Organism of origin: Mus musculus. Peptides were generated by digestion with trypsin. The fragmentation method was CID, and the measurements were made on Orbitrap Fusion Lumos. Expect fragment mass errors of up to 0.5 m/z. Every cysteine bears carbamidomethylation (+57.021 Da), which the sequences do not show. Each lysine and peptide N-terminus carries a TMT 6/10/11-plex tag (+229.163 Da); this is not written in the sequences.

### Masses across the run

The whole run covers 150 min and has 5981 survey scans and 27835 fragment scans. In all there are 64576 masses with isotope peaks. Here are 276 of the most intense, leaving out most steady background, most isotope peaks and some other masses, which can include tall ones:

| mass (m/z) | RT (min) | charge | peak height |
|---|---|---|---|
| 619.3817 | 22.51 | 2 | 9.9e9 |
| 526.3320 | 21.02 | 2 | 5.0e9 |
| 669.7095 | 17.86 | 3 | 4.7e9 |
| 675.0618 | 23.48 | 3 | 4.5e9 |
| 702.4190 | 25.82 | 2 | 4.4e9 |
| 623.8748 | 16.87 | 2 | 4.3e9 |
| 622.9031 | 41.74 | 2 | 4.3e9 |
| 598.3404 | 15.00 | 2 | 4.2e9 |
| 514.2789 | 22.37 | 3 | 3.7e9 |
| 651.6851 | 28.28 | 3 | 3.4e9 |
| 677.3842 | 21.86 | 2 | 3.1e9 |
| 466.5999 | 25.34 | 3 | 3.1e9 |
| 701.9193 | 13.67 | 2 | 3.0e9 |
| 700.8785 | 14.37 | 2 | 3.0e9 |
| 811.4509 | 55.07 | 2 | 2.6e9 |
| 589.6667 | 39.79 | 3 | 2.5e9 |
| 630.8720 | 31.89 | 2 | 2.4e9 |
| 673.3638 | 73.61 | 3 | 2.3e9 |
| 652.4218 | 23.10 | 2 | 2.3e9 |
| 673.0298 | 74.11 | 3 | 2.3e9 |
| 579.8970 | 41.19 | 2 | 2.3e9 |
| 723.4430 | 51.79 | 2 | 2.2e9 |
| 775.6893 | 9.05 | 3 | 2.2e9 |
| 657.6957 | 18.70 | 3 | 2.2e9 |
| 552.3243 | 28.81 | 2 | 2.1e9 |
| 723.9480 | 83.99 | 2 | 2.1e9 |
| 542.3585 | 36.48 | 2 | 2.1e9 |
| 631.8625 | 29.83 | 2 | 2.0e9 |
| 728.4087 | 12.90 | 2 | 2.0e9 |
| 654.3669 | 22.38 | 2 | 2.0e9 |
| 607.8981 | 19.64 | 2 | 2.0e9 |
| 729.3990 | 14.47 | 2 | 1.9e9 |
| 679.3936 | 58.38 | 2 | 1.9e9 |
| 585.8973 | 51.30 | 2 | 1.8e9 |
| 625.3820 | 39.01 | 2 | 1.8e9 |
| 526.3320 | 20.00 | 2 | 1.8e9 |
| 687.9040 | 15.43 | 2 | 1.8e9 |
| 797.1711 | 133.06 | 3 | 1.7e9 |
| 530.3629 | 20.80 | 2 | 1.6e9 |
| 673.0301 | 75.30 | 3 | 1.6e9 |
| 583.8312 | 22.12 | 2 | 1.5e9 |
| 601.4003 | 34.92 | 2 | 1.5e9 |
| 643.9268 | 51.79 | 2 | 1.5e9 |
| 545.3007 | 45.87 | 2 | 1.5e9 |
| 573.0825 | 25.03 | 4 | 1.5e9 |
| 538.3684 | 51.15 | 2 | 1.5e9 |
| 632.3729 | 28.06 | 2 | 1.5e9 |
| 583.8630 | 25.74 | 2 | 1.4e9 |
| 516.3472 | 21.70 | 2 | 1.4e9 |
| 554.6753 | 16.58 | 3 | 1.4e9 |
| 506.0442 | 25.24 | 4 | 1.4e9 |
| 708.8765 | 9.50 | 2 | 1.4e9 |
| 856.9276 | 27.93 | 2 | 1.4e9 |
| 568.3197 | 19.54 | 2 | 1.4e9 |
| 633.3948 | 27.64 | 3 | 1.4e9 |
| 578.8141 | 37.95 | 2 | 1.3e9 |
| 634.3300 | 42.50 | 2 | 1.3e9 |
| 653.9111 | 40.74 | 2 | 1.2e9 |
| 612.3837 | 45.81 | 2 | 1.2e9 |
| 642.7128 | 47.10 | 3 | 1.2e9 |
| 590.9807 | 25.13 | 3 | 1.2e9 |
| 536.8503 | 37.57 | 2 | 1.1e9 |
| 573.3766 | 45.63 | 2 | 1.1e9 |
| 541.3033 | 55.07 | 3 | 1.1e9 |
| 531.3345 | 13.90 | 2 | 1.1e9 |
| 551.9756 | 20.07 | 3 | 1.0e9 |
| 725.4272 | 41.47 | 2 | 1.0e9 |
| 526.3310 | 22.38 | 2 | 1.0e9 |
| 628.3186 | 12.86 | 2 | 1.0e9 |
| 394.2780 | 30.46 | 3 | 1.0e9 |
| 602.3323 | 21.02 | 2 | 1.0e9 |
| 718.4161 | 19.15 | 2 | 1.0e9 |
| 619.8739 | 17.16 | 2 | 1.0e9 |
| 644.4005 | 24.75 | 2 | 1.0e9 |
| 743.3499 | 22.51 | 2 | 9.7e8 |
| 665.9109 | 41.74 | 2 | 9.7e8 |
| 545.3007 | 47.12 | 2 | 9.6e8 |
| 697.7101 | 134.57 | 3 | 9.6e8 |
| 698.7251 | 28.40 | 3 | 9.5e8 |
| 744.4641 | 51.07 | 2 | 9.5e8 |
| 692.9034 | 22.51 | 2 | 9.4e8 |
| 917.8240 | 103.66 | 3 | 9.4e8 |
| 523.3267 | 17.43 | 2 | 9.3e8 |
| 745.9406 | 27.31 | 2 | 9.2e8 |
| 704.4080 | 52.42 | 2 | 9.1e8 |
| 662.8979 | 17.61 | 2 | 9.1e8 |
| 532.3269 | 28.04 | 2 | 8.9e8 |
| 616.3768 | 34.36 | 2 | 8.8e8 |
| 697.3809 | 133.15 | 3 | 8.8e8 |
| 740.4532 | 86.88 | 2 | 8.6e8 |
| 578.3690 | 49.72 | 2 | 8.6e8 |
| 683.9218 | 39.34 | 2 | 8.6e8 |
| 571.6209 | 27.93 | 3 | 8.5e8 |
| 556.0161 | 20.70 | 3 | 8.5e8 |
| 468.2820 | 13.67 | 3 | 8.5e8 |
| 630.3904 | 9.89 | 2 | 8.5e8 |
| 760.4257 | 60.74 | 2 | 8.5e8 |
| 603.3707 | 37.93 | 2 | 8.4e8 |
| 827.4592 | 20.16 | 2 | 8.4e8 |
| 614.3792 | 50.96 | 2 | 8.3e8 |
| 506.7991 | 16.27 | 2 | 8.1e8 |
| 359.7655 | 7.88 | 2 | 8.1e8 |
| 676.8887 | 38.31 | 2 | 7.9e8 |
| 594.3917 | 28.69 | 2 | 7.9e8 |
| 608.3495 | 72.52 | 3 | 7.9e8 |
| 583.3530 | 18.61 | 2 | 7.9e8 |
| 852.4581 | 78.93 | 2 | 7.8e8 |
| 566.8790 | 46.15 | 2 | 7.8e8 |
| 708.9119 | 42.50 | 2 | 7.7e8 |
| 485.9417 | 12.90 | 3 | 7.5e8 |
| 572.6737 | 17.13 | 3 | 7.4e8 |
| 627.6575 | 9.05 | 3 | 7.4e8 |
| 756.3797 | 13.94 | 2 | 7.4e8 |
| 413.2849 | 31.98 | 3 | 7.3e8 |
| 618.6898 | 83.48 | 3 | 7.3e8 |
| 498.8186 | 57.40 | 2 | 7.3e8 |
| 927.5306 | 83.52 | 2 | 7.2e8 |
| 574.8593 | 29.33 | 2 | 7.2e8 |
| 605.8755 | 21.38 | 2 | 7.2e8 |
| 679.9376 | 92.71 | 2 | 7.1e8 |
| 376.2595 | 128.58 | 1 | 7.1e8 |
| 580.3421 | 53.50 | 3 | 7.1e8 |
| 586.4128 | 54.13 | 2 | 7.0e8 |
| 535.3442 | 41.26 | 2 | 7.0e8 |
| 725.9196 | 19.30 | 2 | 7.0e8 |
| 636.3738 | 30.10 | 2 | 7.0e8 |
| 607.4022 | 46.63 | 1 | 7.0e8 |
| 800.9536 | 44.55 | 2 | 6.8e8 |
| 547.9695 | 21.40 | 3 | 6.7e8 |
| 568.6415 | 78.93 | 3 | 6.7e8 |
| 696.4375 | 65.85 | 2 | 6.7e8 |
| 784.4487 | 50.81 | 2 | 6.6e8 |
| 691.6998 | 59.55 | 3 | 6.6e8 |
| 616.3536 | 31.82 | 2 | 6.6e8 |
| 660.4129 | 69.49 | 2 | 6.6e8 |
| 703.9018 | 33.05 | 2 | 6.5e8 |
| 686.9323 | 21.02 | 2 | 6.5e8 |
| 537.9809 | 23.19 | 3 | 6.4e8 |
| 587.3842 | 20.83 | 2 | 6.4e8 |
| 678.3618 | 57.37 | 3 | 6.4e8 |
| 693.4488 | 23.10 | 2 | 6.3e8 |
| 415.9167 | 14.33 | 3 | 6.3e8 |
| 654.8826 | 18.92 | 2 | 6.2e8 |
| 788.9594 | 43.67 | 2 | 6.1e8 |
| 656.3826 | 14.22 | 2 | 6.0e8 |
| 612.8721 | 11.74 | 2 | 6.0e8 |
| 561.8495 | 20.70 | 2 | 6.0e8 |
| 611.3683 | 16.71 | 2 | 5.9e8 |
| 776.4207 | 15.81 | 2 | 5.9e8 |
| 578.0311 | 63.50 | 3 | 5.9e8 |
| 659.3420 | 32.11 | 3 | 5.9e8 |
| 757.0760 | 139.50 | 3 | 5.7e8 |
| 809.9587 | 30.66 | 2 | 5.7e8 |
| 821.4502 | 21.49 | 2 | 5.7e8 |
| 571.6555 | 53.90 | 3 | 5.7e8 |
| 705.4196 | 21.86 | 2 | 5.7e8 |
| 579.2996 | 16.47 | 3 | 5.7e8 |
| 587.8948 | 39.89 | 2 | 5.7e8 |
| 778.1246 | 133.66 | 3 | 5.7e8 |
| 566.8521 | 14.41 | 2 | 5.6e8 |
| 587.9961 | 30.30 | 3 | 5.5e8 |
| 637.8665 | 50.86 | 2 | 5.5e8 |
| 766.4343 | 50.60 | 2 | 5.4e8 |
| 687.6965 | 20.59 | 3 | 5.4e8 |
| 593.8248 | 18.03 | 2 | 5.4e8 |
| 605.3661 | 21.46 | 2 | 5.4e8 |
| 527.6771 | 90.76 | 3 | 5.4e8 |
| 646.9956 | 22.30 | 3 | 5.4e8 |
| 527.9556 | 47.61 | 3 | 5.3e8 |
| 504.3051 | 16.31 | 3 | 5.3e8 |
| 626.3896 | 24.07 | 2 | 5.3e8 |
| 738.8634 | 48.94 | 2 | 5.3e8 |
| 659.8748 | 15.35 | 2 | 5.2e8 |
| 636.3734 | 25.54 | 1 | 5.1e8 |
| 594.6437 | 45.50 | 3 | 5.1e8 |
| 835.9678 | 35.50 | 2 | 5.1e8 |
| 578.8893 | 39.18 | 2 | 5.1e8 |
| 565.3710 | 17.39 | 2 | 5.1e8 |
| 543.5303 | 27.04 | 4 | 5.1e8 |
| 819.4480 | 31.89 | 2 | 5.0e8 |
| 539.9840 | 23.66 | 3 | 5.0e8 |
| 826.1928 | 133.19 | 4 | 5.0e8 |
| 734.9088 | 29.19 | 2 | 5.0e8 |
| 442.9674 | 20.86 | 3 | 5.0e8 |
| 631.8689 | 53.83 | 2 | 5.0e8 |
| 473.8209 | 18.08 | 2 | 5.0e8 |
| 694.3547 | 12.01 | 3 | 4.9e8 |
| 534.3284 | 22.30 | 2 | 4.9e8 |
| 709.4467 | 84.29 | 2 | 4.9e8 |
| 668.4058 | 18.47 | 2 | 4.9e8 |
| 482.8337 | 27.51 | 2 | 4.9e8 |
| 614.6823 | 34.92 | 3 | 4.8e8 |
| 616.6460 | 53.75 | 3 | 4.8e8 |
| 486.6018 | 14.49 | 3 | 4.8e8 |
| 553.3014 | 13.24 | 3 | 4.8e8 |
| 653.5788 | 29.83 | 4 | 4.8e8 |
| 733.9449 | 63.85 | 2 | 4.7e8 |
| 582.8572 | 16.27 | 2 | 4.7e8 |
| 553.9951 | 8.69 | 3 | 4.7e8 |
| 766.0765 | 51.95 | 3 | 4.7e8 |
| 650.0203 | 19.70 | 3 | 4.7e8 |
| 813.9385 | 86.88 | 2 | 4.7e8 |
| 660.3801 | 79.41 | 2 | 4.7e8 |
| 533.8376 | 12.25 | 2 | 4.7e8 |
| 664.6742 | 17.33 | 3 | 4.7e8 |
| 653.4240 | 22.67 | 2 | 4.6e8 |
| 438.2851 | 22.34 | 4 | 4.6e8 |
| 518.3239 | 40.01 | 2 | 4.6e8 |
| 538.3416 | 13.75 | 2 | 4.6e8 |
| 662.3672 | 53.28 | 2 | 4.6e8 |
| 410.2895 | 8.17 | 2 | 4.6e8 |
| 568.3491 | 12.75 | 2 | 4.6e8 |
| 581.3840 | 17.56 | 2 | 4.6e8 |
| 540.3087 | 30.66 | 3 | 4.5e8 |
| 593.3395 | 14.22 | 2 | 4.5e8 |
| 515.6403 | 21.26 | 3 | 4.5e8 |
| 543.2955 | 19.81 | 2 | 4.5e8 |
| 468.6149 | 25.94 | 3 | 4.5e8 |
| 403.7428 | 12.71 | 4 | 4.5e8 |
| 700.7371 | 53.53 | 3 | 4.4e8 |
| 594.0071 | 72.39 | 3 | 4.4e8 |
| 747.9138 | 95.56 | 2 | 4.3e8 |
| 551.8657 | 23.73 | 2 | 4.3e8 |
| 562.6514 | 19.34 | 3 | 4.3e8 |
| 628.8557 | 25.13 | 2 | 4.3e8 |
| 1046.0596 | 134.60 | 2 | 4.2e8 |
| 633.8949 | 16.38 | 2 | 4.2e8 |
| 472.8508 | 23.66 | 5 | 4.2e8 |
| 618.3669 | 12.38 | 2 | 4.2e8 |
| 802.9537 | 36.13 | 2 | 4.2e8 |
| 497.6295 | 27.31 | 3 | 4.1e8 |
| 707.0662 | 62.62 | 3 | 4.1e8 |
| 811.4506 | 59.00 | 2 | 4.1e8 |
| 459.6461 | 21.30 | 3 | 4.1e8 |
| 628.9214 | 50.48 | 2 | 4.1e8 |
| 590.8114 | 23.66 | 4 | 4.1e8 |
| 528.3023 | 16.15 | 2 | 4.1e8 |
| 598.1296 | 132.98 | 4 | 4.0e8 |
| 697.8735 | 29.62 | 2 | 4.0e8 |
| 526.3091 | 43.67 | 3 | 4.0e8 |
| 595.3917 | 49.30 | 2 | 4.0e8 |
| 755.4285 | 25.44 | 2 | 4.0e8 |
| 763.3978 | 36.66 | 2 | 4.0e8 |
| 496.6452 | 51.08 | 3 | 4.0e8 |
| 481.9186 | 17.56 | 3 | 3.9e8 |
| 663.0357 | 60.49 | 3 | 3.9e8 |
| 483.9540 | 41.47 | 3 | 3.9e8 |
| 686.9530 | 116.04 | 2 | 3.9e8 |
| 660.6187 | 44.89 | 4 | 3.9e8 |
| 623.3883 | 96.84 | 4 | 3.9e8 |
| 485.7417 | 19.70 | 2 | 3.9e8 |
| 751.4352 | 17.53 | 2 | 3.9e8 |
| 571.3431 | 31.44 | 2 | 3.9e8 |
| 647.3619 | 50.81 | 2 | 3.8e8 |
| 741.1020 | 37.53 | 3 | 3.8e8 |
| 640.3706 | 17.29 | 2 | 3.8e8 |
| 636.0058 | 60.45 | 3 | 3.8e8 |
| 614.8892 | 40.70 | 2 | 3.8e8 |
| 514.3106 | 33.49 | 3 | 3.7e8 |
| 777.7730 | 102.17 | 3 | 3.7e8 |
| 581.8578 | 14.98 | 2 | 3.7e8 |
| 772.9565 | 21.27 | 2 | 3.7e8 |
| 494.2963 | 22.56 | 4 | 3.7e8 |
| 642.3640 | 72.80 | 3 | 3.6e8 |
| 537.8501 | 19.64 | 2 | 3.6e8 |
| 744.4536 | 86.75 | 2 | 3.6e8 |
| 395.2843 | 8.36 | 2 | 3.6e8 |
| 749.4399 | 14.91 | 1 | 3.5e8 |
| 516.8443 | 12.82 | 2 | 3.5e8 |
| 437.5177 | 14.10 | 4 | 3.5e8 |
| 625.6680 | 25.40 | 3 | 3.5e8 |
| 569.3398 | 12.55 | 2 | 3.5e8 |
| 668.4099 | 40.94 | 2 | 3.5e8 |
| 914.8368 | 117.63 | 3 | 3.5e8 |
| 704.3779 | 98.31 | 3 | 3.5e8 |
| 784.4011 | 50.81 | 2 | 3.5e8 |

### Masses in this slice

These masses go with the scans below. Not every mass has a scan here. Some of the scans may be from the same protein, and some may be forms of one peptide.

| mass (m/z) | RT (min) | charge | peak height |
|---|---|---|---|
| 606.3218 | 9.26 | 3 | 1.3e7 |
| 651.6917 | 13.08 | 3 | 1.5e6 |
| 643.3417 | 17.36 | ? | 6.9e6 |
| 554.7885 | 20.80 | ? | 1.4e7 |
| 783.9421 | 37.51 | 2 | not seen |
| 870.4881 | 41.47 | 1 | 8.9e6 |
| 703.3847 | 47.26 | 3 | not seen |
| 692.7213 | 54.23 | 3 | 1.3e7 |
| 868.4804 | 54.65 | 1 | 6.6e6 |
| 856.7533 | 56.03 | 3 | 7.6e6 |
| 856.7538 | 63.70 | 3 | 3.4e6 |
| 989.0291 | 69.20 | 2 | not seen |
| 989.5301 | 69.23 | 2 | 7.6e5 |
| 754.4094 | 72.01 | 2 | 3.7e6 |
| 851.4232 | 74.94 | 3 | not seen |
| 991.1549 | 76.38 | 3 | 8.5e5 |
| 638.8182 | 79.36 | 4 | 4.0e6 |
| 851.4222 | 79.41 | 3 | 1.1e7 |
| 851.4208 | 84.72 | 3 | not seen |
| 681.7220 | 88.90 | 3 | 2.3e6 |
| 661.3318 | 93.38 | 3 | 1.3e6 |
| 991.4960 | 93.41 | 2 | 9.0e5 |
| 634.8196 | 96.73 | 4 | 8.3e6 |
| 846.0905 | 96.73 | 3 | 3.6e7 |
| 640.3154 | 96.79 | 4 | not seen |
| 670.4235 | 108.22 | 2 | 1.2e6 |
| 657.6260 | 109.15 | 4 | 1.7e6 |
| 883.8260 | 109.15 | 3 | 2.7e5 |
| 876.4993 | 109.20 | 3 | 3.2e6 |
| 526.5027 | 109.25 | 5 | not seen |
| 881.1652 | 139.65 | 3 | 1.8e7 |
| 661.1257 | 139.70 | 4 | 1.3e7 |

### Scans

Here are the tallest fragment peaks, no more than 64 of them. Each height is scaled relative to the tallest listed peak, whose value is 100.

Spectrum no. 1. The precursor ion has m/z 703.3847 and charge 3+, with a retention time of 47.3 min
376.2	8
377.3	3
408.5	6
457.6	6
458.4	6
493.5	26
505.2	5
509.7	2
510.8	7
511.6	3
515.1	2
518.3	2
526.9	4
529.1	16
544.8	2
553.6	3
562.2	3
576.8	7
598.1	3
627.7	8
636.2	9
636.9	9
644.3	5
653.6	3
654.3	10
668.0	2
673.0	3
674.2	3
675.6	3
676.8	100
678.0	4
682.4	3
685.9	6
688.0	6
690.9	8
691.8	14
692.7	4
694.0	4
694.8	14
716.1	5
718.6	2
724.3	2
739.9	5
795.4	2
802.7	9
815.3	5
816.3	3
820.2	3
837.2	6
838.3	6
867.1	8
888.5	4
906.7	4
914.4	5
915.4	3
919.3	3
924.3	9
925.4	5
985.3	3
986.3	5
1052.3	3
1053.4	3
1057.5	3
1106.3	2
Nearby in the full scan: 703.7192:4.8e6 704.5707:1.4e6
Leading candidate: TNLSAVVAAQSNW(+31.99)EK
Match confidence: 70%
Alternative assignments: none
Protein: Signal recognition particle subunit SRP72 (Srp72, A0PJ97), if the peptide is right
Matched peaks:
mz,ion
376.2,y1+
505.2,y2+
837.2,y4+
924.3,y5+
1052.3,y6+
562.2,y7++
815.3,b6+
914.4,b7+
493.5,b8++
529.1,b9++
636.2,b11++
802.7,b13++
627.7,b11-H2O++ or b11-NH3++
915.4,b7+ isotope
925.4,y5+ isotope
1053.4,y6+ isotope

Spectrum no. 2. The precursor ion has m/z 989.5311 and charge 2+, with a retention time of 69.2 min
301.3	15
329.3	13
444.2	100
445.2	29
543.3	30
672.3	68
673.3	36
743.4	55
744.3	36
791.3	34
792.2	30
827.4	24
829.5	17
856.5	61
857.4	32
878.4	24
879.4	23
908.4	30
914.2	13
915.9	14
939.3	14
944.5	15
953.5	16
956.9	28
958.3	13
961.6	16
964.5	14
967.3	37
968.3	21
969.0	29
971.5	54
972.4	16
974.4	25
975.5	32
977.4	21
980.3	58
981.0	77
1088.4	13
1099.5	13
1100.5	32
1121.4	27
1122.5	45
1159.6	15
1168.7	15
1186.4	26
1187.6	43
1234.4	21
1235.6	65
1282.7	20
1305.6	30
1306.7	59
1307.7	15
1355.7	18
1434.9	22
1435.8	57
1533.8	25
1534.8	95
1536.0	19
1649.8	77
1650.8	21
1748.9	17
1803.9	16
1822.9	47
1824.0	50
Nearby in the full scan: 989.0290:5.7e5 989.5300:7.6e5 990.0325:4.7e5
Leading candidate: VDVEALEN(+0.98)SPAATYIR
Match confidence: 85%
Alternative assignments: none
Protein: Signal recognition particle subunit SRP72 (Srp72, A0PJ97)
Matched peaks:
mz,ion
791.3,y7+
878.4,y8+
1122.5,y10+
1235.6,y11+
1306.7,y12+
1435.8,y13+
1534.8,y14+
1649.8,y15+
329.3,b1+
444.2,b2+
543.3,b3+
672.3,b4+
743.4,b5+
856.5,b6+
1100.5,b8+
1187.6,b9+
1355.7,b11+
1803.9,b15+
301.3,a1+
1159.6,a9+
981.0,precursor-H2O++
445.2,b2+ isotope
673.3,b4+ isotope
857.4,b6+ isotope
1307.7,y12+ isotope
1536.0,y14+ isotope
1650.8,y15+ isotope

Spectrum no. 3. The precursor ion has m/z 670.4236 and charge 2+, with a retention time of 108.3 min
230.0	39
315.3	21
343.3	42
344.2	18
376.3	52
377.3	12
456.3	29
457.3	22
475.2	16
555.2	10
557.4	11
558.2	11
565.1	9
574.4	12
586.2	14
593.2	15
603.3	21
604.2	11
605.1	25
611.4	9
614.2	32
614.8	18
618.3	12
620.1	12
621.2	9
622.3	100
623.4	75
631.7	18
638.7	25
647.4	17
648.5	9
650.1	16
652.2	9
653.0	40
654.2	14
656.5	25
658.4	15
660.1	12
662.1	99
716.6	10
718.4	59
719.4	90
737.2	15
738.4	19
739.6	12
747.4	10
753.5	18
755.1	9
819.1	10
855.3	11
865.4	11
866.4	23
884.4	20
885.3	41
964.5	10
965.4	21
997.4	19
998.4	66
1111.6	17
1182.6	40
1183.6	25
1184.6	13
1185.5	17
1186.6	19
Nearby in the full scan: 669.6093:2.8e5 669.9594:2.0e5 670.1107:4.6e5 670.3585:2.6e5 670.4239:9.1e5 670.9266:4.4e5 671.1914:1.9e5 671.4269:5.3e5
Leading candidate: ILDFFVK
Match confidence: 65%
Alternative assignments: ILFDFVK (25%)
Two adjacent residues could be the other way round.
Protein: Olfactory receptor (Or52d3, Q8VGX8), if the peptide is right
Matched peaks, assuming the first:
mz,ion
376.3,y1+
475.2,y2+
622.3,y3+
884.4,y5+
997.4,y6+
343.3,b1+
456.3,b2+
718.4,b4+
865.4,b5+
964.5,b6+
377.3,y1+ isotope

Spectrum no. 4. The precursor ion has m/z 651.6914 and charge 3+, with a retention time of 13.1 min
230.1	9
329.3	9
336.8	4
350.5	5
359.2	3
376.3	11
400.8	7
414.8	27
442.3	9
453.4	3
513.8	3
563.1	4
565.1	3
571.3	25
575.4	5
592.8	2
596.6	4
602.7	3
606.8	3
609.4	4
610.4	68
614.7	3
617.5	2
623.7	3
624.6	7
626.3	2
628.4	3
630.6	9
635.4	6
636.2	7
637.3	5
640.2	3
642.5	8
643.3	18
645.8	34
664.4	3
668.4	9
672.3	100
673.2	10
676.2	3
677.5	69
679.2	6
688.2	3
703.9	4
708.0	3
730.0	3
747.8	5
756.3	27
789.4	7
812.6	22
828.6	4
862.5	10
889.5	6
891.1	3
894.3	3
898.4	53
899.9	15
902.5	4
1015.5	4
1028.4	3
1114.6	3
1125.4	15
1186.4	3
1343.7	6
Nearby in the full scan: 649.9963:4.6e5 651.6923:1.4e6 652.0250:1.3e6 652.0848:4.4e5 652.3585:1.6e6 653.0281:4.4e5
Leading candidate: VIPENGPAAQDPHK and a sodium ion in place of a proton (+21.982 Da), position not fixed by the fragments
Match confidence: 90%
Alternative assignments: none
Protein: 2-oxoglutarate dehydrogenase complex component E1 (Ogdh, Q60597)
Matched peaks:
mz,ion
376.3,y1+
610.4,y3+
1114.6,y8+
643.3,y10++
708.0,y11++
756.3,y12++
812.6,y13++
329.3,b1+
442.3,b2+
668.4,b4+
1343.7,b11+
672.3,b11++
789.4,b13++
359.2,y1-NH3+
645.8,precursor-H2O+++

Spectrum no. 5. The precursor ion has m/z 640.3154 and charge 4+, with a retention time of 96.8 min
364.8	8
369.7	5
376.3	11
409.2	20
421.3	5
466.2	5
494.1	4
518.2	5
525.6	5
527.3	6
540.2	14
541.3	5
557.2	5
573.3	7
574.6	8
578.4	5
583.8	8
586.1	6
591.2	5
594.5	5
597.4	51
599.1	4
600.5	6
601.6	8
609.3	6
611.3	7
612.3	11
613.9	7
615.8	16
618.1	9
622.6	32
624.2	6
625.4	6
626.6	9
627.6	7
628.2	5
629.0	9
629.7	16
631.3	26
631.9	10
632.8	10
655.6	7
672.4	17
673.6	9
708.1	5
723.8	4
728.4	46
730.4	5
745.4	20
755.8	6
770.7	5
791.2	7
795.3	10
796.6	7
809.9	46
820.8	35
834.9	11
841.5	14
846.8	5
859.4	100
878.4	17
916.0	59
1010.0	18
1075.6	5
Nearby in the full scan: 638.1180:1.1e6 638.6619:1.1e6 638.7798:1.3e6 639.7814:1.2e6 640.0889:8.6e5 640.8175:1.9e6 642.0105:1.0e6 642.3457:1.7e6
Leading candidate: TIIDMSSANGVDYVIMGMPHR and a sodium ion in place of a proton (+21.982 Da), position not fixed by the fragments
Match confidence: 90%
Alternative assignments: none
Protein: 2-oxoglutarate dehydrogenase complex component E1 (Ogdh, Q60597)
Matched peaks:
mz,ion
409.2,y3+
540.2,y4+
597.4,y5+
728.4,y6+
364.8,y6++
841.5,y7+
755.8,y13++
834.9,y15++
878.4,y16++
629.7,y17+++
672.4,b4+
809.9,b13++
859.4,b14++
916.0,b15++
1010.0,b17++
1075.6,b18++
541.3,y4+ isotope

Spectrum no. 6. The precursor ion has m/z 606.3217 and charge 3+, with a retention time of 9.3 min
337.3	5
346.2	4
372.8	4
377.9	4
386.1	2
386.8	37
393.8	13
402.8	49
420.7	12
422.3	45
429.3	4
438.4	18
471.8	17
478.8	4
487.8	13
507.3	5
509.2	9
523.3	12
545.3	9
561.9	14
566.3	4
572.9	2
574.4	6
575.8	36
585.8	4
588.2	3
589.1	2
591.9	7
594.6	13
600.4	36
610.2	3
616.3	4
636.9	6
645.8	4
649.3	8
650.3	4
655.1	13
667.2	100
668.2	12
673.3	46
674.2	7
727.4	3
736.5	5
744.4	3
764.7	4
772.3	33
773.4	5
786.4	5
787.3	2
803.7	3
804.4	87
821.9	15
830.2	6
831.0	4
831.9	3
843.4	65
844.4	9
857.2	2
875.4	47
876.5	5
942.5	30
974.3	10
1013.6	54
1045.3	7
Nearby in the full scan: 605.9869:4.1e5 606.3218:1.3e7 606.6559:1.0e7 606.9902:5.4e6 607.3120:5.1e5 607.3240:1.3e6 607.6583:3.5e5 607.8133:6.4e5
Leading candidate: SVEAGVAVAHGTYGNR
Match confidence: 99%
Alternative assignments: none
Protein: D-aminoacyl-tRNA deacylase 2 (Dtd2, Q8BHA3)
Matched peaks:
mz,ion
346.2,y3+
509.2,y4+
610.2,y5+
667.2,y6+
804.4,y7+
402.8,y7++
875.4,y8+
438.4,y8++
974.3,y9+
487.8,y9++
1045.3,y10+
523.3,y10++
572.9,y11++
636.9,y13++
545.3,b3+
616.3,b4+
673.3,b5+
772.3,b6+
843.4,b7+
942.5,b8+
471.8,b8++
1013.6,b9+
507.3,b9++
575.8,b10++
655.1,b12++
736.5,b13++
821.9,b15++
649.3,y6-H2O+
600.4,precursor-H2O+++
650.3,y6-H2O+ isotope
668.2,y6+ isotope
674.2,b5+ isotope
773.4,b6+ isotope
844.4,b7+ isotope
876.5,y8+ isotope

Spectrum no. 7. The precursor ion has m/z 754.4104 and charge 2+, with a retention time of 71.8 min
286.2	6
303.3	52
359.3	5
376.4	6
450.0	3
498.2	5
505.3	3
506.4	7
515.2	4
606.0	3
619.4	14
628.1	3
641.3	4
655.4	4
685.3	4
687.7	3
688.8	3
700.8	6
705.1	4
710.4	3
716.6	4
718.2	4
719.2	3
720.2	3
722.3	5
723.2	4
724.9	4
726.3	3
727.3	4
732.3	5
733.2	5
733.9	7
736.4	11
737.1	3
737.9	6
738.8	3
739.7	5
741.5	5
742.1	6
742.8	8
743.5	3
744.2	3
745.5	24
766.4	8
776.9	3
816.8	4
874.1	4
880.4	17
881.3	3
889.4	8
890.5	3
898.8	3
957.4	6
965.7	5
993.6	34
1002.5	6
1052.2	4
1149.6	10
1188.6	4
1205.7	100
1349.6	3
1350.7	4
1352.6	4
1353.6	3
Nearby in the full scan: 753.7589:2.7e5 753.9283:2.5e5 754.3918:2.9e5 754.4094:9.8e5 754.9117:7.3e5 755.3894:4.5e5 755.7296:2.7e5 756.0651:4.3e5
Leading candidate: EFLFNLPDQR
Match confidence: 99%
Alternative assignments: none
Protein: ATPase family, AAA domain containing 2B (Atad2b, E9Q166)
Matched peaks:
mz,ion
303.3,y2+
515.2,y4+
889.4,y7+
1002.5,y8+
1149.6,y9+
359.3,b1+
506.4,b2+
619.4,b3+
766.4,b4+
880.4,b5+
993.6,b6+
1205.7,b8+
286.2,y2-NH3+
498.2,y4-NH3+
1188.6,b8-NH3+
745.5,precursor-H2O++
881.3,b5+ isotope
890.5,y7+ isotope

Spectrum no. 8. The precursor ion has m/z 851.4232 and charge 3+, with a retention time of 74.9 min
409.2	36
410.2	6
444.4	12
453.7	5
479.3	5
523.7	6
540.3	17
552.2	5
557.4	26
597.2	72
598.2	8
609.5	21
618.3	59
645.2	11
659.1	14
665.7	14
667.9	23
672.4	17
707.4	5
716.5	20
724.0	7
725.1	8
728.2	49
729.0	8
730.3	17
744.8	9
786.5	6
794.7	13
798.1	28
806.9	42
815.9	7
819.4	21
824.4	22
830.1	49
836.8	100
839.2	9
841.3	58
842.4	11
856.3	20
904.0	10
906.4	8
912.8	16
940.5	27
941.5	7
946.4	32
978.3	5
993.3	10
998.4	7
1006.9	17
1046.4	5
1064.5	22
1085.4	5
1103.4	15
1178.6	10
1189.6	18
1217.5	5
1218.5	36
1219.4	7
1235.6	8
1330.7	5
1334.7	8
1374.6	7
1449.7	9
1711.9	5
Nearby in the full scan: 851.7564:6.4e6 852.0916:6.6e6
Compared with scan 5, the neutral mass is about 5.98 Da lighter. Recurring here: that scan's b4+, y3+, y4+, y5+, y6+ and y7+. Moved by the same mass, divided by the ion's charge: scan 5's b13++ to 806.9, b14++ to 856.3, b15++ to 912.8, b17++ to 1006.9.
Leading candidate: TIIDM(+15.99)SSANGVDYVIMGMPHR
Match confidence: 99%
Alternative assignments: none
Protein: 2-oxoglutarate dehydrogenase complex component E1 (Ogdh, Q60597)
Matched peaks:
mz,ion
409.2,y3+
540.3,y4+
597.2,y5+
728.2,y6+
841.3,y7+
940.5,y8+
552.2,y9++
1218.5,y10+
1374.6,y12+
744.8,y13++
444.4,b2+
557.4,b3+
672.4,b4+
819.4,b5+
906.4,b6+
453.7,b6++
993.3,b7+
1064.5,b8+
1178.6,b9+
1235.6,b10+
618.3,b10++
1334.7,b11+
667.9,b11++
1449.7,b12+
806.9,b13++
1711.9,b14+
856.3,b14++
912.8,b15++
978.3,b16++
1006.9,b17++
1189.6,b20++
1085.4,y9-H2O+
1217.5,b10-H2O+
716.5,b12-H2O++
798.1,b13-H2O++
904.0,b15-H2O++
609.5,b10-H2O++ or y10++
659.1,y11++ or b11-H2O++
824.4,y7-NH3+ or y15++
410.2,y3+ isotope
598.2,y5+ isotope
729.0,y6+ isotope
842.4,y7+ isotope
941.5,y8+ isotope
1219.4,y10+ isotope

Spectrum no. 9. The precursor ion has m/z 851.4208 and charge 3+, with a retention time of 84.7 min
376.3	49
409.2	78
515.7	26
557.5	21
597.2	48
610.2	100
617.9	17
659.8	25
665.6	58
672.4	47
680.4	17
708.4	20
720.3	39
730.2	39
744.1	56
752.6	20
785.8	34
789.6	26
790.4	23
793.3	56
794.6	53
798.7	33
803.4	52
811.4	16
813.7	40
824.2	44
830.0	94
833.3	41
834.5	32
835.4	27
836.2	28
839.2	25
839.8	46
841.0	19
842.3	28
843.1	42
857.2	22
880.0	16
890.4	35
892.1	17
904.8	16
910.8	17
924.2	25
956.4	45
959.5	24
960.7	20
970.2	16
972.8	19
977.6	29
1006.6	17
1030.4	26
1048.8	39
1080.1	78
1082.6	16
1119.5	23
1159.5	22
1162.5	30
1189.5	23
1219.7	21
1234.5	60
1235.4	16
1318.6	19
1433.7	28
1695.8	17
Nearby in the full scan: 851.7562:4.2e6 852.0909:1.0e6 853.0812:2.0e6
The same precursor as scan 8, but 10 min later. A modification may sit on another residue here, which would move the fragments between the two sites. Recurring here: that scan's b3+, b4+, b20++, y3+ and y5+.
Leading candidate: TIIDMSSANGVDYVIM(+15.99)GMPHR
Match confidence: 80%
Alternative assignments: TIIDMSSANGVDYVIMGM(+15.99)PHR (20%)
Same sequence; the site is what is uncertain.
Protein: 2-oxoglutarate dehydrogenase complex component E1 (Ogdh, Q60597)
Matched peaks, assuming the first:
mz,ion
409.2,y3+
597.2,y5+
956.4,y8+
1119.5,y9+
1234.5,y10+
617.9,y10++
557.5,b3+
672.4,b4+
803.4,b5+
890.4,b6+
977.6,b7+
1162.5,b9+
1219.7,b10+
610.2,b10++
1318.6,b11+
659.8,b11++
1433.7,b12+
798.7,b13++
1695.8,b14+
904.8,b15++
1189.5,b20++
959.5,b7-H2O+
1030.4,b8-H2O+
708.4,b12-H2O++
1235.4,y10+ isotope

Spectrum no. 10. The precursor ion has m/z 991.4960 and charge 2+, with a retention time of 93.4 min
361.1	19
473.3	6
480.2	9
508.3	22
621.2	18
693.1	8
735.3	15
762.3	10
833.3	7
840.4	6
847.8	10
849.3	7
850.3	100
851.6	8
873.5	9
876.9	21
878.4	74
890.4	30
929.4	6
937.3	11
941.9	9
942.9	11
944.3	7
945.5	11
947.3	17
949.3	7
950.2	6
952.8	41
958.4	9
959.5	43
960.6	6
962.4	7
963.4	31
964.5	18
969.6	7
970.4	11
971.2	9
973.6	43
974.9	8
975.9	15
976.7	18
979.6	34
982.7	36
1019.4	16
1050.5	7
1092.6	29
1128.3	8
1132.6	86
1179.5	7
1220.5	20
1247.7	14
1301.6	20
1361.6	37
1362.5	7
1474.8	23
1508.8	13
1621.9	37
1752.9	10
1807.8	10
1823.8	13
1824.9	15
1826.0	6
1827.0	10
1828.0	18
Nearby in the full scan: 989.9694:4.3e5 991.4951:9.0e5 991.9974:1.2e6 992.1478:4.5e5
Leading candidate: MFINDLEQCQWIR
Match confidence: 99%
Alternative assignments: none
Protein: 2-oxoglutarate dehydrogenase complex component E1 (Ogdh, Q60597)
Matched peaks:
mz,ion
762.3,y5+
890.4,y6+
1019.4,y7+
1132.6,y8+
1247.7,y9+
1361.6,y10+
1474.8,y11+
1621.9,y12+
361.1,b1+
508.3,b2+
621.2,b3+
735.3,b4+
850.3,b5+
963.4,b6+
1092.6,b7+
1220.5,b8+
1508.8,b10+
1807.8,b12+
833.3,b5-NH3+
945.5,b6-H2O+
480.2,a2+
982.7,precursor-H2O++
964.5,b6+ isotope

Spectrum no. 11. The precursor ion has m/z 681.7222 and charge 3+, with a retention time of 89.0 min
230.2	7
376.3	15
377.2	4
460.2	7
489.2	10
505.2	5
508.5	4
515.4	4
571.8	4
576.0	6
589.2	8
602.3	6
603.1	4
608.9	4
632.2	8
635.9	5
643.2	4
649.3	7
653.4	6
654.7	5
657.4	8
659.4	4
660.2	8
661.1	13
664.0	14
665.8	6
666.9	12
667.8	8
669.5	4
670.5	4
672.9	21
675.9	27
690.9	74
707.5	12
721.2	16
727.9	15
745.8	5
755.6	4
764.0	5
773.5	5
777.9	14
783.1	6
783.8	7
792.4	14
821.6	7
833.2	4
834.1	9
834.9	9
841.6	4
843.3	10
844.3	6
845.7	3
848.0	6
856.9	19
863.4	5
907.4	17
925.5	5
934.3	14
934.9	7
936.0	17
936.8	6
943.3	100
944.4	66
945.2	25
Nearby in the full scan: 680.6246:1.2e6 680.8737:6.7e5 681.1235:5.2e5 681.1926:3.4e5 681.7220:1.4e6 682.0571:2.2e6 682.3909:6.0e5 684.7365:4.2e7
Leading candidate: unassigned

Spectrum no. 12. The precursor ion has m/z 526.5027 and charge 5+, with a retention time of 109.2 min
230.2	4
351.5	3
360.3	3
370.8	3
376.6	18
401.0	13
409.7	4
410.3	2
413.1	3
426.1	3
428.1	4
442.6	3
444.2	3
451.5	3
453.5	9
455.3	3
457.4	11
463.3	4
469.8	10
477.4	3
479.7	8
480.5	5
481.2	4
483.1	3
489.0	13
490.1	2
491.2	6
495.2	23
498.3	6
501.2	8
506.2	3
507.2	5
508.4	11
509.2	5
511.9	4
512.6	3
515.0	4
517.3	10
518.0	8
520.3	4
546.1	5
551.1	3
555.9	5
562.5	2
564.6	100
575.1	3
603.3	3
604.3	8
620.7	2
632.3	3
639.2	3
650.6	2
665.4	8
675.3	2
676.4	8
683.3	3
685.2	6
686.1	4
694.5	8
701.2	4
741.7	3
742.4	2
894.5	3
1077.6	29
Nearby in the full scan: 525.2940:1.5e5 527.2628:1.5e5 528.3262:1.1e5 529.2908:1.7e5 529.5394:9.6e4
Leading candidate: APSFSVSAPQVSIPDVNVNLK as its M+1 isotope
Match confidence: 90%
Alternative assignments: none
Protein: AHNAK nucleoprotein (Ahnak, E9Q616)
Matched peaks:
mz,ion
603.3,y3+
564.6,y8++
632.3,b4+
453.5,b7++
457.4,a3+
489.0,b8++ or y2+

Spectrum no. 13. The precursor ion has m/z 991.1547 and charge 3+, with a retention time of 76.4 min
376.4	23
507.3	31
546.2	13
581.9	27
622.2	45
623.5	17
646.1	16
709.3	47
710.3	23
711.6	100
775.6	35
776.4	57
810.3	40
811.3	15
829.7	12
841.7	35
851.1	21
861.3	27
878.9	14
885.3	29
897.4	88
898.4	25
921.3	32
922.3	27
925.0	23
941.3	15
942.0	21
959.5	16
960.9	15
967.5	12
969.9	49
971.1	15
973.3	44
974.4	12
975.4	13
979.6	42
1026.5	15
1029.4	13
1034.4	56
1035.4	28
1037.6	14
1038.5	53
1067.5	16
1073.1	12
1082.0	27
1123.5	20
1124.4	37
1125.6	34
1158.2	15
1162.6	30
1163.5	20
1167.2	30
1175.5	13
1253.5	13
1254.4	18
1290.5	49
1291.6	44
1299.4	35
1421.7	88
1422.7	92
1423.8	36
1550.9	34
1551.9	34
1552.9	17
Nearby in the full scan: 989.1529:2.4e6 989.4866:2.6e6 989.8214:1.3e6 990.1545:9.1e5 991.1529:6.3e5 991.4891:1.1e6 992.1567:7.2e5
Leading candidate: MEGGSTEIGAQMPSLEGGLSTSDMK
Match confidence: 99%
Alternative assignments: none
Protein: AHNAK nucleoprotein (Ahnak, E9Q616)
Matched peaks:
mz,ion
376.4,y1+
507.3,y2+
622.2,y3+
709.3,y4+
810.3,y5+
897.4,y6+
1067.5,y8+
1124.4,y9+
1253.5,y10+
1550.9,y13+
776.4,y13++
841.7,y14++
941.3,y16++
969.9,y17++
1026.5,y18++
921.3,b7+
1034.4,b8+
1162.6,b10+
581.9,b10++
1290.5,b11+
1421.7,b12+
711.6,b12++
1175.5,b22++ or y21-H2O++
710.3,y4+ isotope
811.3,y5+ isotope
898.4,y6+ isotope
1035.4,b8+ isotope
1163.5,b10+ isotope
1291.6,b11+ isotope
1422.7,b12+ isotope
1551.9,y13+ isotope

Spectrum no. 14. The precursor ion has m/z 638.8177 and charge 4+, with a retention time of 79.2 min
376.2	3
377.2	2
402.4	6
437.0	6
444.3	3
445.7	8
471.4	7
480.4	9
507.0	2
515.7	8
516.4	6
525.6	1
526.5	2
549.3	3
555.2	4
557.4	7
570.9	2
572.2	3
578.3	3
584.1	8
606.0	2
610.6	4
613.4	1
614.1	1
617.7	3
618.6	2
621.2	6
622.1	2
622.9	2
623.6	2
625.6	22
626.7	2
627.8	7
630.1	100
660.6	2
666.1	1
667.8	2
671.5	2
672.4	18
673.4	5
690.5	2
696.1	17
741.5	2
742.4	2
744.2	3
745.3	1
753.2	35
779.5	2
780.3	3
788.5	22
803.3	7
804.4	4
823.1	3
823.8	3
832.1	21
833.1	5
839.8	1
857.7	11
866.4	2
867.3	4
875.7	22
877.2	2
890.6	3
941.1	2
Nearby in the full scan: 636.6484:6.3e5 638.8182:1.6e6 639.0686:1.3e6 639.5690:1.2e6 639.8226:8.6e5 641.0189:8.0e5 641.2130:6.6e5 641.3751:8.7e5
The same neutral mass as scan 8, at another charge, but 4 min later. A modification may sit on another residue here, which would move the fragments between the two sites. Recurring here: that scan's b2+, b3+ and b4+.
Leading candidate: TIIDMSSANGVDYVIMGM(+15.99)PHR
Match confidence: 85%
Alternative assignments: TIIDMSSANGVDYVIM(+15.99)GMPHR (10%)
Same sequence; the site is what is uncertain.
Protein: 2-oxoglutarate dehydrogenase complex component E1 (Ogdh, Q60597)
Matched peaks, assuming the first:
mz,ion
857.7,y7+
696.1,y12++
753.2,y13++
788.5,y14++
832.1,y15++
875.7,y16++
584.1,y16+++
444.3,b2+
557.4,b3+
672.4,b4+
803.3,b5+
890.6,b6+
673.4,b4+ isotope
804.4,b5+ isotope

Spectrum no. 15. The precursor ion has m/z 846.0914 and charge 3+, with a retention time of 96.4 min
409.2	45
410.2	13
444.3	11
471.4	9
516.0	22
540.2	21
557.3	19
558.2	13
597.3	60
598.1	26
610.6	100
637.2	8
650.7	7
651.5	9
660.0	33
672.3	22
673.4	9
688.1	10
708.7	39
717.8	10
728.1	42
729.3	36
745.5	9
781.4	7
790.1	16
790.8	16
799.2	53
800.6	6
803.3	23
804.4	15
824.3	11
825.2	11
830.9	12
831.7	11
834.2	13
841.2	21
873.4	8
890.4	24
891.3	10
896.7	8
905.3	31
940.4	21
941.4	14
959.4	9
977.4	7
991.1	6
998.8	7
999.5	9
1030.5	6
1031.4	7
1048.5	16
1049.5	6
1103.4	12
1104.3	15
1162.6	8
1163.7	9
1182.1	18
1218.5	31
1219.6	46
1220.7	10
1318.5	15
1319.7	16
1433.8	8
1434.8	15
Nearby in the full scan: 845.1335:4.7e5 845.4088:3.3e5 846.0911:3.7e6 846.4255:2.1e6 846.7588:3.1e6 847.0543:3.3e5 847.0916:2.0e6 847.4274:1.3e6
Relative to scan 14, this peptide measures about 15.99 Da lighter. Shared peaks include scan 14's b2+, b3+, b4+, b5+ and b6+. Shifted by that mass, divided by the ion's charge: scan 14's y7+ to 841.2, y12++ to 688.1.
Leading candidate: TIIDMSSANGVDYVIMGMPHR
Match confidence: 99%
Alternative assignments: none
Protein: 2-oxoglutarate dehydrogenase complex component E1 (Ogdh, Q60597)
Matched peaks:
mz,ion
409.2,y3+
540.2,y4+
597.3,y5+
728.1,y6+
841.2,y7+
940.4,y8+
1218.5,y10+
688.1,y12++
444.3,b2+
557.3,b3+
672.3,b4+
803.3,b5+
890.4,b6+
977.4,b7+
1048.5,b8+
1162.6,b9+
1219.6,b10+
610.6,b10++
1318.5,b11+
660.0,b11++
1433.8,b12+
717.8,b12++
799.2,b13++
905.3,b15++
998.8,b17++
1182.1,b20++
873.4,b6-NH3+
959.4,b7-H2O+
1030.5,b8-H2O+
1031.4,b8-NH3+
824.3,y15++ or y7-NH3+
1103.4,y20++ or y9+
410.2,y3+ isotope
598.1,y5+ isotope
673.4,b4+ isotope
804.4,b5+ isotope
891.3,b6+ isotope
941.4,y8+ isotope
1049.5,b8+ isotope
1220.7,b10+ isotope

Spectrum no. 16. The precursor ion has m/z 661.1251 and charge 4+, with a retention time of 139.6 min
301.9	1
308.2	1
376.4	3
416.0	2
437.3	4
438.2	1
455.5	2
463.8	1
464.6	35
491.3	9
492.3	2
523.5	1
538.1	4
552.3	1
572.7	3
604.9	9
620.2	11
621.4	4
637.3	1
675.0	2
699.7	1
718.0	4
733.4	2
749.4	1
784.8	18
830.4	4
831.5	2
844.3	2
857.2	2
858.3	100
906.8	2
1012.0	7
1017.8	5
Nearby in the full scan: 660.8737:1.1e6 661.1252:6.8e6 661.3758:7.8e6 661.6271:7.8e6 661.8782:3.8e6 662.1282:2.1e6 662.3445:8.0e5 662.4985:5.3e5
Leading candidate: PLFFDLALNHVAFPPLEDK
Match confidence: 90%
Alternative assignments: none
Protein: Signal recognition particle subunit SRP68 (Srp68, Q8BMA6)
Matched peaks:
mz,ion
376.4,y1+
491.3,y2+
620.2,y3+
733.4,y4+
830.4,y5+
464.6,y6++
784.8,b12++
858.3,b13++
906.8,b14++
1012.0,b16++
492.3,y2+ isotope
621.4,y3+ isotope
831.5,y5+ isotope

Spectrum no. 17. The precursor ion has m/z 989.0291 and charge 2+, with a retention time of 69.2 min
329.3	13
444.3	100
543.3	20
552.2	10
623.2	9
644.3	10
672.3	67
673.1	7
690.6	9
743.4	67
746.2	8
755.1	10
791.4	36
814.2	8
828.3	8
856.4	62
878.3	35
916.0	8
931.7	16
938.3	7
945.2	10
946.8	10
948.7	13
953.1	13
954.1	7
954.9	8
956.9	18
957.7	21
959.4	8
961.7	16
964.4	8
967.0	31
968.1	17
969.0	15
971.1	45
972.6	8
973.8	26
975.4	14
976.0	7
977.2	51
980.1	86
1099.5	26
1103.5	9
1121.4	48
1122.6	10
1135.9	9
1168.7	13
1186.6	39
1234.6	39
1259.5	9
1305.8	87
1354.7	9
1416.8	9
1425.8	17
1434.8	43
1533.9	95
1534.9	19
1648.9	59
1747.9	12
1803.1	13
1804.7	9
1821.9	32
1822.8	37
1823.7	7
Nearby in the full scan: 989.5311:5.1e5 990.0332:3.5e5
Relative to scan 2, the neutral mass is about 1.00 Da lighter. Shared peaks include scan 2's b1+, b2+, b3+, b4+, b5+, b6+, y7+ and y8+.
Leading candidate: VDVEALENSPAATYIR
Match confidence: 99%
Alternative assignments: none
Protein: Signal recognition particle subunit SRP72 (Srp72, A0PJ97)
Matched peaks:
mz,ion
552.2,y4+
623.2,y5+
791.4,y7+
878.3,y8+
1121.4,y10+
1234.6,y11+
1305.8,y12+
1434.8,y13+
1533.9,y14+
1648.9,y15+
329.3,b1+
444.3,b2+
543.3,b3+
672.3,b4+
743.4,b5+
856.4,b6+
1099.5,b8+
1186.6,b9+
1354.7,b11+
1425.8,b12+
975.4,y9-NH3+
1103.5,y10-H2O+
1416.8,y13-H2O+
1168.7,b9-H2O+
644.3,a4+ or y12-H2O++
980.1,precursor-H2O++
673.1,b4+ isotope
1122.6,y10+ isotope
1534.9,y14+ isotope

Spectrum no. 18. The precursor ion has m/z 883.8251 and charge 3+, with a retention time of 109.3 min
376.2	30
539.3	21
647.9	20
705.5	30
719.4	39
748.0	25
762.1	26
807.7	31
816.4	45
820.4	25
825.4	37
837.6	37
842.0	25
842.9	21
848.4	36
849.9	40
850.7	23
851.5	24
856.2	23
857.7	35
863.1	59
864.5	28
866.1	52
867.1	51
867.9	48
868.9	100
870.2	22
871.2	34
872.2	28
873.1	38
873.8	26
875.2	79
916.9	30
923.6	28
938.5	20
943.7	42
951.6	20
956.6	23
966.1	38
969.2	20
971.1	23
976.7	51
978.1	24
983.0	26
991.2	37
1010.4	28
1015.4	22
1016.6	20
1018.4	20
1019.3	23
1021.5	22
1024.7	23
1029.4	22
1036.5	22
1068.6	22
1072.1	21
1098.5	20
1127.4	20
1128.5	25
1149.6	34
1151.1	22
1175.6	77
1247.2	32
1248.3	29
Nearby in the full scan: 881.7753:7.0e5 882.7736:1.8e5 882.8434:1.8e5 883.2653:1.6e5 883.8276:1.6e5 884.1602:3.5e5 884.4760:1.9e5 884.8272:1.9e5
Leading candidate: APSFSVSAPQVSIPDVNVNLK, carrying a sodium ion in place of a proton (+21.982 Da) at an undetermined site
Match confidence: 40%
Alternative assignments: none
Protein: AHNAK nucleoprotein (Ahnak, E9Q616), if the peptide is right
Matched peaks:
mz,ion
376.2,y1+
816.4,y5+
1149.6,y8+
837.6,y13++
873.1,y14++
916.9,y15++
966.1,y16++
1175.6,y20++
719.4,b5+
976.7,b8+
1072.1,b19-H2O++

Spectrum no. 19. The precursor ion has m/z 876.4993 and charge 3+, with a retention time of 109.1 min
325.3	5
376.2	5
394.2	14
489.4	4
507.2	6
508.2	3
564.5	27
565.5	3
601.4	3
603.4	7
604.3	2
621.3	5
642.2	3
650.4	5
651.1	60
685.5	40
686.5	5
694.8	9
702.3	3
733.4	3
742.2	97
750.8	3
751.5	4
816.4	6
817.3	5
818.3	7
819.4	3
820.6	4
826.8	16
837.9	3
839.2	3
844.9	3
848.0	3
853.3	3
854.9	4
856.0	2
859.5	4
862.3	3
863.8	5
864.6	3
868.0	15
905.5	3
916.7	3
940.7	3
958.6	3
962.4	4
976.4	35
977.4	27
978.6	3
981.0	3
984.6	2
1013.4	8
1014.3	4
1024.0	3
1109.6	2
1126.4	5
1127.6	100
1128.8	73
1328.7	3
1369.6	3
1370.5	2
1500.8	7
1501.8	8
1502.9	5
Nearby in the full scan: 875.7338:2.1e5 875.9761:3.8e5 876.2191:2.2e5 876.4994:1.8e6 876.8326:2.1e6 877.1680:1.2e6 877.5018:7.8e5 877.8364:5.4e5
Leading candidate: APSFSVSAPQVSIPDVNVNLK
Match confidence: 99%
Alternative assignments: none
Protein: AHNAK nucleoprotein (Ahnak, E9Q616)
Matched peaks:
mz,ion
376.2,y1+
489.4,y2+
603.4,y3+
702.3,y4+
816.4,y5+
1127.6,y8+
564.5,y8++
826.8,y13++
818.3,b6+
976.4,b8+
601.4,b10++
651.1,b11++
694.8,b12++
1500.8,b13+
750.8,b13++
1109.6,y8-H2O+
1369.6,b12-H2O+
685.5,b12-H2O++
742.2,b13-H2O++
819.4,b6+ isotope
977.4,b8+ isotope
1128.8,y8+ isotope
1370.5,b12-H2O+ isotope
1501.8,b13+ isotope

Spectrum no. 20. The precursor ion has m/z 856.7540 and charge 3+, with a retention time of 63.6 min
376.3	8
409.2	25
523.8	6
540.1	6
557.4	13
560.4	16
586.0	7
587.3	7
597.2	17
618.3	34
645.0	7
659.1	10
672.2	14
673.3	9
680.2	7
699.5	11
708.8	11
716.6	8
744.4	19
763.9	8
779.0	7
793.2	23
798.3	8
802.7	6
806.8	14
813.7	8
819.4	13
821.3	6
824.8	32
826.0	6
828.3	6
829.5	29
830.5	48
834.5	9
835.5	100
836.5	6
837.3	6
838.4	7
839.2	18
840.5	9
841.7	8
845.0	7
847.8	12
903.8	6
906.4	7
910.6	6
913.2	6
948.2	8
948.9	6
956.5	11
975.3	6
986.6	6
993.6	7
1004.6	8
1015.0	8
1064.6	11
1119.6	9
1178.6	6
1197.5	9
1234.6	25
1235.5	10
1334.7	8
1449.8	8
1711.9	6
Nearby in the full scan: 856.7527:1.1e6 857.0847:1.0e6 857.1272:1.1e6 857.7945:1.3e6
Compared with scan 8, the neutral mass is about 15.99 Da heavier. Recurring here: that scan's b9+, b11+, b12+, b13++, b14+, b15++, y3+ and y5+. Moved by the same mass, divided by the ion's charge: that scan's b16++ to 986.6, b17++ to 1015.0, b20++ to 1197.5, y6+ to 744.4, y8+ to 956.5.
Leading candidate: TIIDM(+15.99)SSANGVDYVIM(+15.99)GMPHR
Match confidence: 98%
Alternative assignments: none
Protein: 2-oxoglutarate dehydrogenase complex component E1 (Ogdh, Q60597)
Matched peaks:
mz,ion
409.2,y3+
597.2,y5+
744.4,y6+
956.5,y8+
560.4,y9++
1234.6,y10+
557.4,b3+
819.4,b5+
906.4,b6+
993.6,b7+
1064.6,b8+
1178.6,b9+
1334.7,b11+
1449.8,b12+
806.8,b13++
1711.9,b14+
913.2,b15++
986.6,b16++
1015.0,b17++
1197.5,b20++
716.6,b12-H2O++
618.3,b10++ or y10++
659.1,b11-H2O++ or y11-NH3++
1119.6,y9+ or y20++

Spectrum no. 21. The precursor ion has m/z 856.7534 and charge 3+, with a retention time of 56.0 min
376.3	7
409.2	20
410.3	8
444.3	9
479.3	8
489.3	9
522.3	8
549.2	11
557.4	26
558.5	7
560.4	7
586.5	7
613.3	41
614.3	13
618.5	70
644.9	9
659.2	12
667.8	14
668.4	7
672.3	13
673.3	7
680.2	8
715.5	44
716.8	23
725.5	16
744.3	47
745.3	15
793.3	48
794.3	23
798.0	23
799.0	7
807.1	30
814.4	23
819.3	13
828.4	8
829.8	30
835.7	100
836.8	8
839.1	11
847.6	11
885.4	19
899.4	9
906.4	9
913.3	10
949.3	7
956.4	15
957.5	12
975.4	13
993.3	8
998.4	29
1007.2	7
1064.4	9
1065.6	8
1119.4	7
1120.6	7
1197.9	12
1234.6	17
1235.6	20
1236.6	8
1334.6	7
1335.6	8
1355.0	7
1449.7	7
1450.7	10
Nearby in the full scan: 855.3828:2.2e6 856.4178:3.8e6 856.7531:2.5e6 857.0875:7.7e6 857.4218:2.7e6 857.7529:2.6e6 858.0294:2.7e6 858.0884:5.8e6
The same precursor as scan 20, but 8 min earlier. A modification may sit on another residue here, which would move the fragments between the two sites. Shared peaks include scan 20's b13++, b15++, b20++, y3+, y6+, y8+, y9++ and y10+.
Leading candidate: TIIDM(+15.99)SSANGVDYVIMGM(+15.99)PHR
Match confidence: 90%
Alternative assignments: TIIDM(+15.99)SSANGVDYVIM(+15.99)GMPHR (10%)
Same sequence; the site is what is uncertain.
Protein: 2-oxoglutarate dehydrogenase complex component E1 (Ogdh, Q60597)
Matched peaks, assuming the first:
mz,ion
409.2,y3+
613.3,y5+
744.3,y6+
956.4,y8+
560.4,y9++
1234.6,y10+
444.3,b2+
557.4,b3+
672.3,b4+
819.3,b5+
906.4,b6+
1064.4,b8+
1235.6,b10+
618.5,b10++
1334.6,b11+
1449.7,b12+
725.5,b12++
807.1,b13++
913.3,b15++
1007.2,b17++
1197.9,b20++
975.4,b7-H2O+
798.0,b13-H2O++
847.6,b14-H2O++
667.8,b11++ or y11++
558.5,b3+ isotope
614.3,y5+ isotope
673.3,b4+ isotope
745.3,y6+ isotope
1236.6,b10+ isotope

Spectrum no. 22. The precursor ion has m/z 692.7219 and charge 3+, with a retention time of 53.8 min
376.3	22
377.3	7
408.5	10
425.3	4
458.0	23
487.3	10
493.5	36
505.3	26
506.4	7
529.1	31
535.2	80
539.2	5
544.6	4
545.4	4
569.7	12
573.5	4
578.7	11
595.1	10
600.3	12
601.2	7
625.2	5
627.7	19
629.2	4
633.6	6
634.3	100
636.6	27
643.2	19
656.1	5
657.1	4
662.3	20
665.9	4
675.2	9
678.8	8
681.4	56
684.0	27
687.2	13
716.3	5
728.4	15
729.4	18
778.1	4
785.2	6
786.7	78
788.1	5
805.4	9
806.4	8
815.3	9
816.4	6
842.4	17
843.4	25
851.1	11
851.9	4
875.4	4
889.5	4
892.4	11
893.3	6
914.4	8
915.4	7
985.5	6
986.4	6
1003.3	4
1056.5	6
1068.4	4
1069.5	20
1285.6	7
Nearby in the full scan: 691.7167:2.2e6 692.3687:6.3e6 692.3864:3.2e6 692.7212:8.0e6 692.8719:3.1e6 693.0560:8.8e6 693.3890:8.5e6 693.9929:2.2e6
Leading candidate: TNLSAVVAAQSNWEK
Match confidence: 99%
Alternative assignments: none
Protein: Signal recognition particle subunit SRP72 (Srp72, A0PJ97)
Matched peaks:
mz,ion
376.3,y1+
505.3,y2+
805.4,y4+
892.4,y5+
681.4,y10++
815.3,b6+
408.5,b6++
914.4,b7+
458.0,b7++
985.5,b8+
493.5,b8++
1056.5,b9+
529.1,b9++
636.6,b11++
786.7,b13++
851.1,b14++
487.3,y2-H2O+
875.4,y5-NH3+
377.3,y1+ isotope
506.4,y2+ isotope
893.3,y5+ isotope

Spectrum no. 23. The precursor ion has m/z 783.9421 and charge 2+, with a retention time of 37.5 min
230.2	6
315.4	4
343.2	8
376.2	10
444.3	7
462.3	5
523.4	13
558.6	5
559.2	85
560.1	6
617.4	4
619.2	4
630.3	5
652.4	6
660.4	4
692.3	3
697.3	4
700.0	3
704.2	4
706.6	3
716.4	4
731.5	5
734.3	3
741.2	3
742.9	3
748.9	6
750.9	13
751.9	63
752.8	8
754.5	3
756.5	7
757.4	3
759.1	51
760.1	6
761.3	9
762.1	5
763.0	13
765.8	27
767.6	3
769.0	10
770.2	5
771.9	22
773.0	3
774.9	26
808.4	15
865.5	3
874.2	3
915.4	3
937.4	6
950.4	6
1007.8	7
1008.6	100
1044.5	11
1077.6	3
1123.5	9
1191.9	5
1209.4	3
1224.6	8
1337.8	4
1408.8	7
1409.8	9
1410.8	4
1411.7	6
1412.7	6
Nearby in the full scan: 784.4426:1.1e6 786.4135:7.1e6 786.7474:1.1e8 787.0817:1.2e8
Leading candidate: LTN(+0.98)AEGVEFK
Match confidence: 99%
Alternative assignments: none
Protein: Signal recognition particle subunit SRP72 (Srp72, A0PJ97)
Matched peaks:
mz,ion
376.2,y1+
523.4,y2+
652.4,y3+
808.4,y5+
937.4,y6+
1008.6,y7+
1123.5,y8+
1224.6,y9+
343.2,b1+
444.3,b2+
559.2,b3+
630.3,b4+
915.4,b7+
1044.5,b8+
734.3,y4-NH3+
774.9,precursor-H2O++
560.1,b3+ isotope

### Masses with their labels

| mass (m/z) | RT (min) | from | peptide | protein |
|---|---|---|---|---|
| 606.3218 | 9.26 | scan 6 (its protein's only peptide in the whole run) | SVEAGVAVAHGTYGNR | Dtd2 (rests on one peptide) |
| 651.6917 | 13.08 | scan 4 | VIPENGPAAQDPHK with a sodium ion in place of a proton (+21.982 Da) (unlocalised) | Ogdh |
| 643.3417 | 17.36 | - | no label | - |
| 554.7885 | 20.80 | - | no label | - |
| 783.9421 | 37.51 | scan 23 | LTN(+0.98)AEGVEFK | Srp72 |
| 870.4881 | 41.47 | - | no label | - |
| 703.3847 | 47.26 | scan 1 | TNLSAVVAAQSNW(+31.99)EK (uncertain) | Srp72, if the peptide is right |
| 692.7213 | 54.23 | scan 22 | TNLSAVVAAQSNWEK | Srp72 |
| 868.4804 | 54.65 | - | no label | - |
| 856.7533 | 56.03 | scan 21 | TIIDM(+15.99)SSANGVDYVIMGM(+15.99)PHR (site uncertain) | Ogdh |
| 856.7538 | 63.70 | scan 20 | TIIDM(+15.99)SSANGVDYVIM(+15.99)GMPHR | Ogdh |
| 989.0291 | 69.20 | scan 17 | VDVEALENSPAATYIR | Srp72 |
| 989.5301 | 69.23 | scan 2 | VDVEALEN(+0.98)SPAATYIR | Srp72 |
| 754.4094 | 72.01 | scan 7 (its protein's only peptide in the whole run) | EFLFNLPDQR | Atad2b (rests on one peptide) |
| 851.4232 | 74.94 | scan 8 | TIIDM(+15.99)SSANGVDYVIMGMPHR | Ogdh |
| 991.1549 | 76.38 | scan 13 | MEGGSTEIGAQMPSLEGGLSTSDMK | Ahnak |
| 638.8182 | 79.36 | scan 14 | TIIDMSSANGVDYVIMGM(+15.99)PHR (site uncertain) | Ogdh |
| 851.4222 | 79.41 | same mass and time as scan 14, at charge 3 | TIIDMSSANGVDYVIMGM(+15.99)PHR (site uncertain) | Ogdh |
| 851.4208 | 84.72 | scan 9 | TIIDMSSANGVDYVIM(+15.99)GMPHR (site uncertain) | Ogdh |
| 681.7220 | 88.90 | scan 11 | no label | - |
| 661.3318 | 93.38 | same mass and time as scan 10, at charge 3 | MFINDLEQCQWIR | Ogdh |
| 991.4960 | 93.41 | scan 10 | MFINDLEQCQWIR | Ogdh |
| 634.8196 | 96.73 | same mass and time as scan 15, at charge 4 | TIIDMSSANGVDYVIMGMPHR | Ogdh |
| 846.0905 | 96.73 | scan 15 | TIIDMSSANGVDYVIMGMPHR | Ogdh |
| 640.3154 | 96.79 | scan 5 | TIIDMSSANGVDYVIMGMPHR and a sodium ion in place of a proton (+21.982 Da), position not fixed by the fragments | Ogdh |
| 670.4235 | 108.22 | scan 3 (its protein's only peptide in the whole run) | ILDFFVK (uncertain) | Or52d3, if the peptide is right (rests on one peptide) |
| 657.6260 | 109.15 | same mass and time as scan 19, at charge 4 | APSFSVSAPQVSIPDVNVNLK | Ahnak |
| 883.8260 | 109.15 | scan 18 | APSFSVSAPQVSIPDVNVNLK with a sodium ion in place of a proton (+21.982 Da) (unlocalised) (only a guess) | Ahnak, if the peptide is right |
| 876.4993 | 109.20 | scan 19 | APSFSVSAPQVSIPDVNVNLK | Ahnak |
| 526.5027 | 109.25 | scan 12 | APSFSVSAPQVSIPDVNVNLK as its M+1 isotope | Ahnak |
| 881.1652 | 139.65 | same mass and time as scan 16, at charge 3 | PLFFDLALNHVAFPPLEDK | Srp68 |
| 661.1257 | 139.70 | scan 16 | PLFFDLALNHVAFPPLEDK | Srp68 |

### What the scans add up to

- Scans 2, 17, 22 and 23: 3 peptides of Signal recognition particle subunit SRP72 (Srp72, A0PJ97). These scans cover residues 149-163, 288-297 and 516-531 of its 559 residues. Scan 1 may belong here too.
- Scans 4, 5, 8, 9, 10, 14, 15, 20 and 21: 3 peptides of 2-oxoglutarate dehydrogenase complex component E1 (Ogdh, Q60597). These scans cover residues 223-235, 292-312 and 884-897 of its 1023 residues.
- Scans 12, 13 and 19: 2 peptides of AHNAK nucleoprotein (Ahnak, E9Q616). These scans cover residues 4964-4984 and 5028-5052 of its 5656 residues. Scan 18 may belong here too.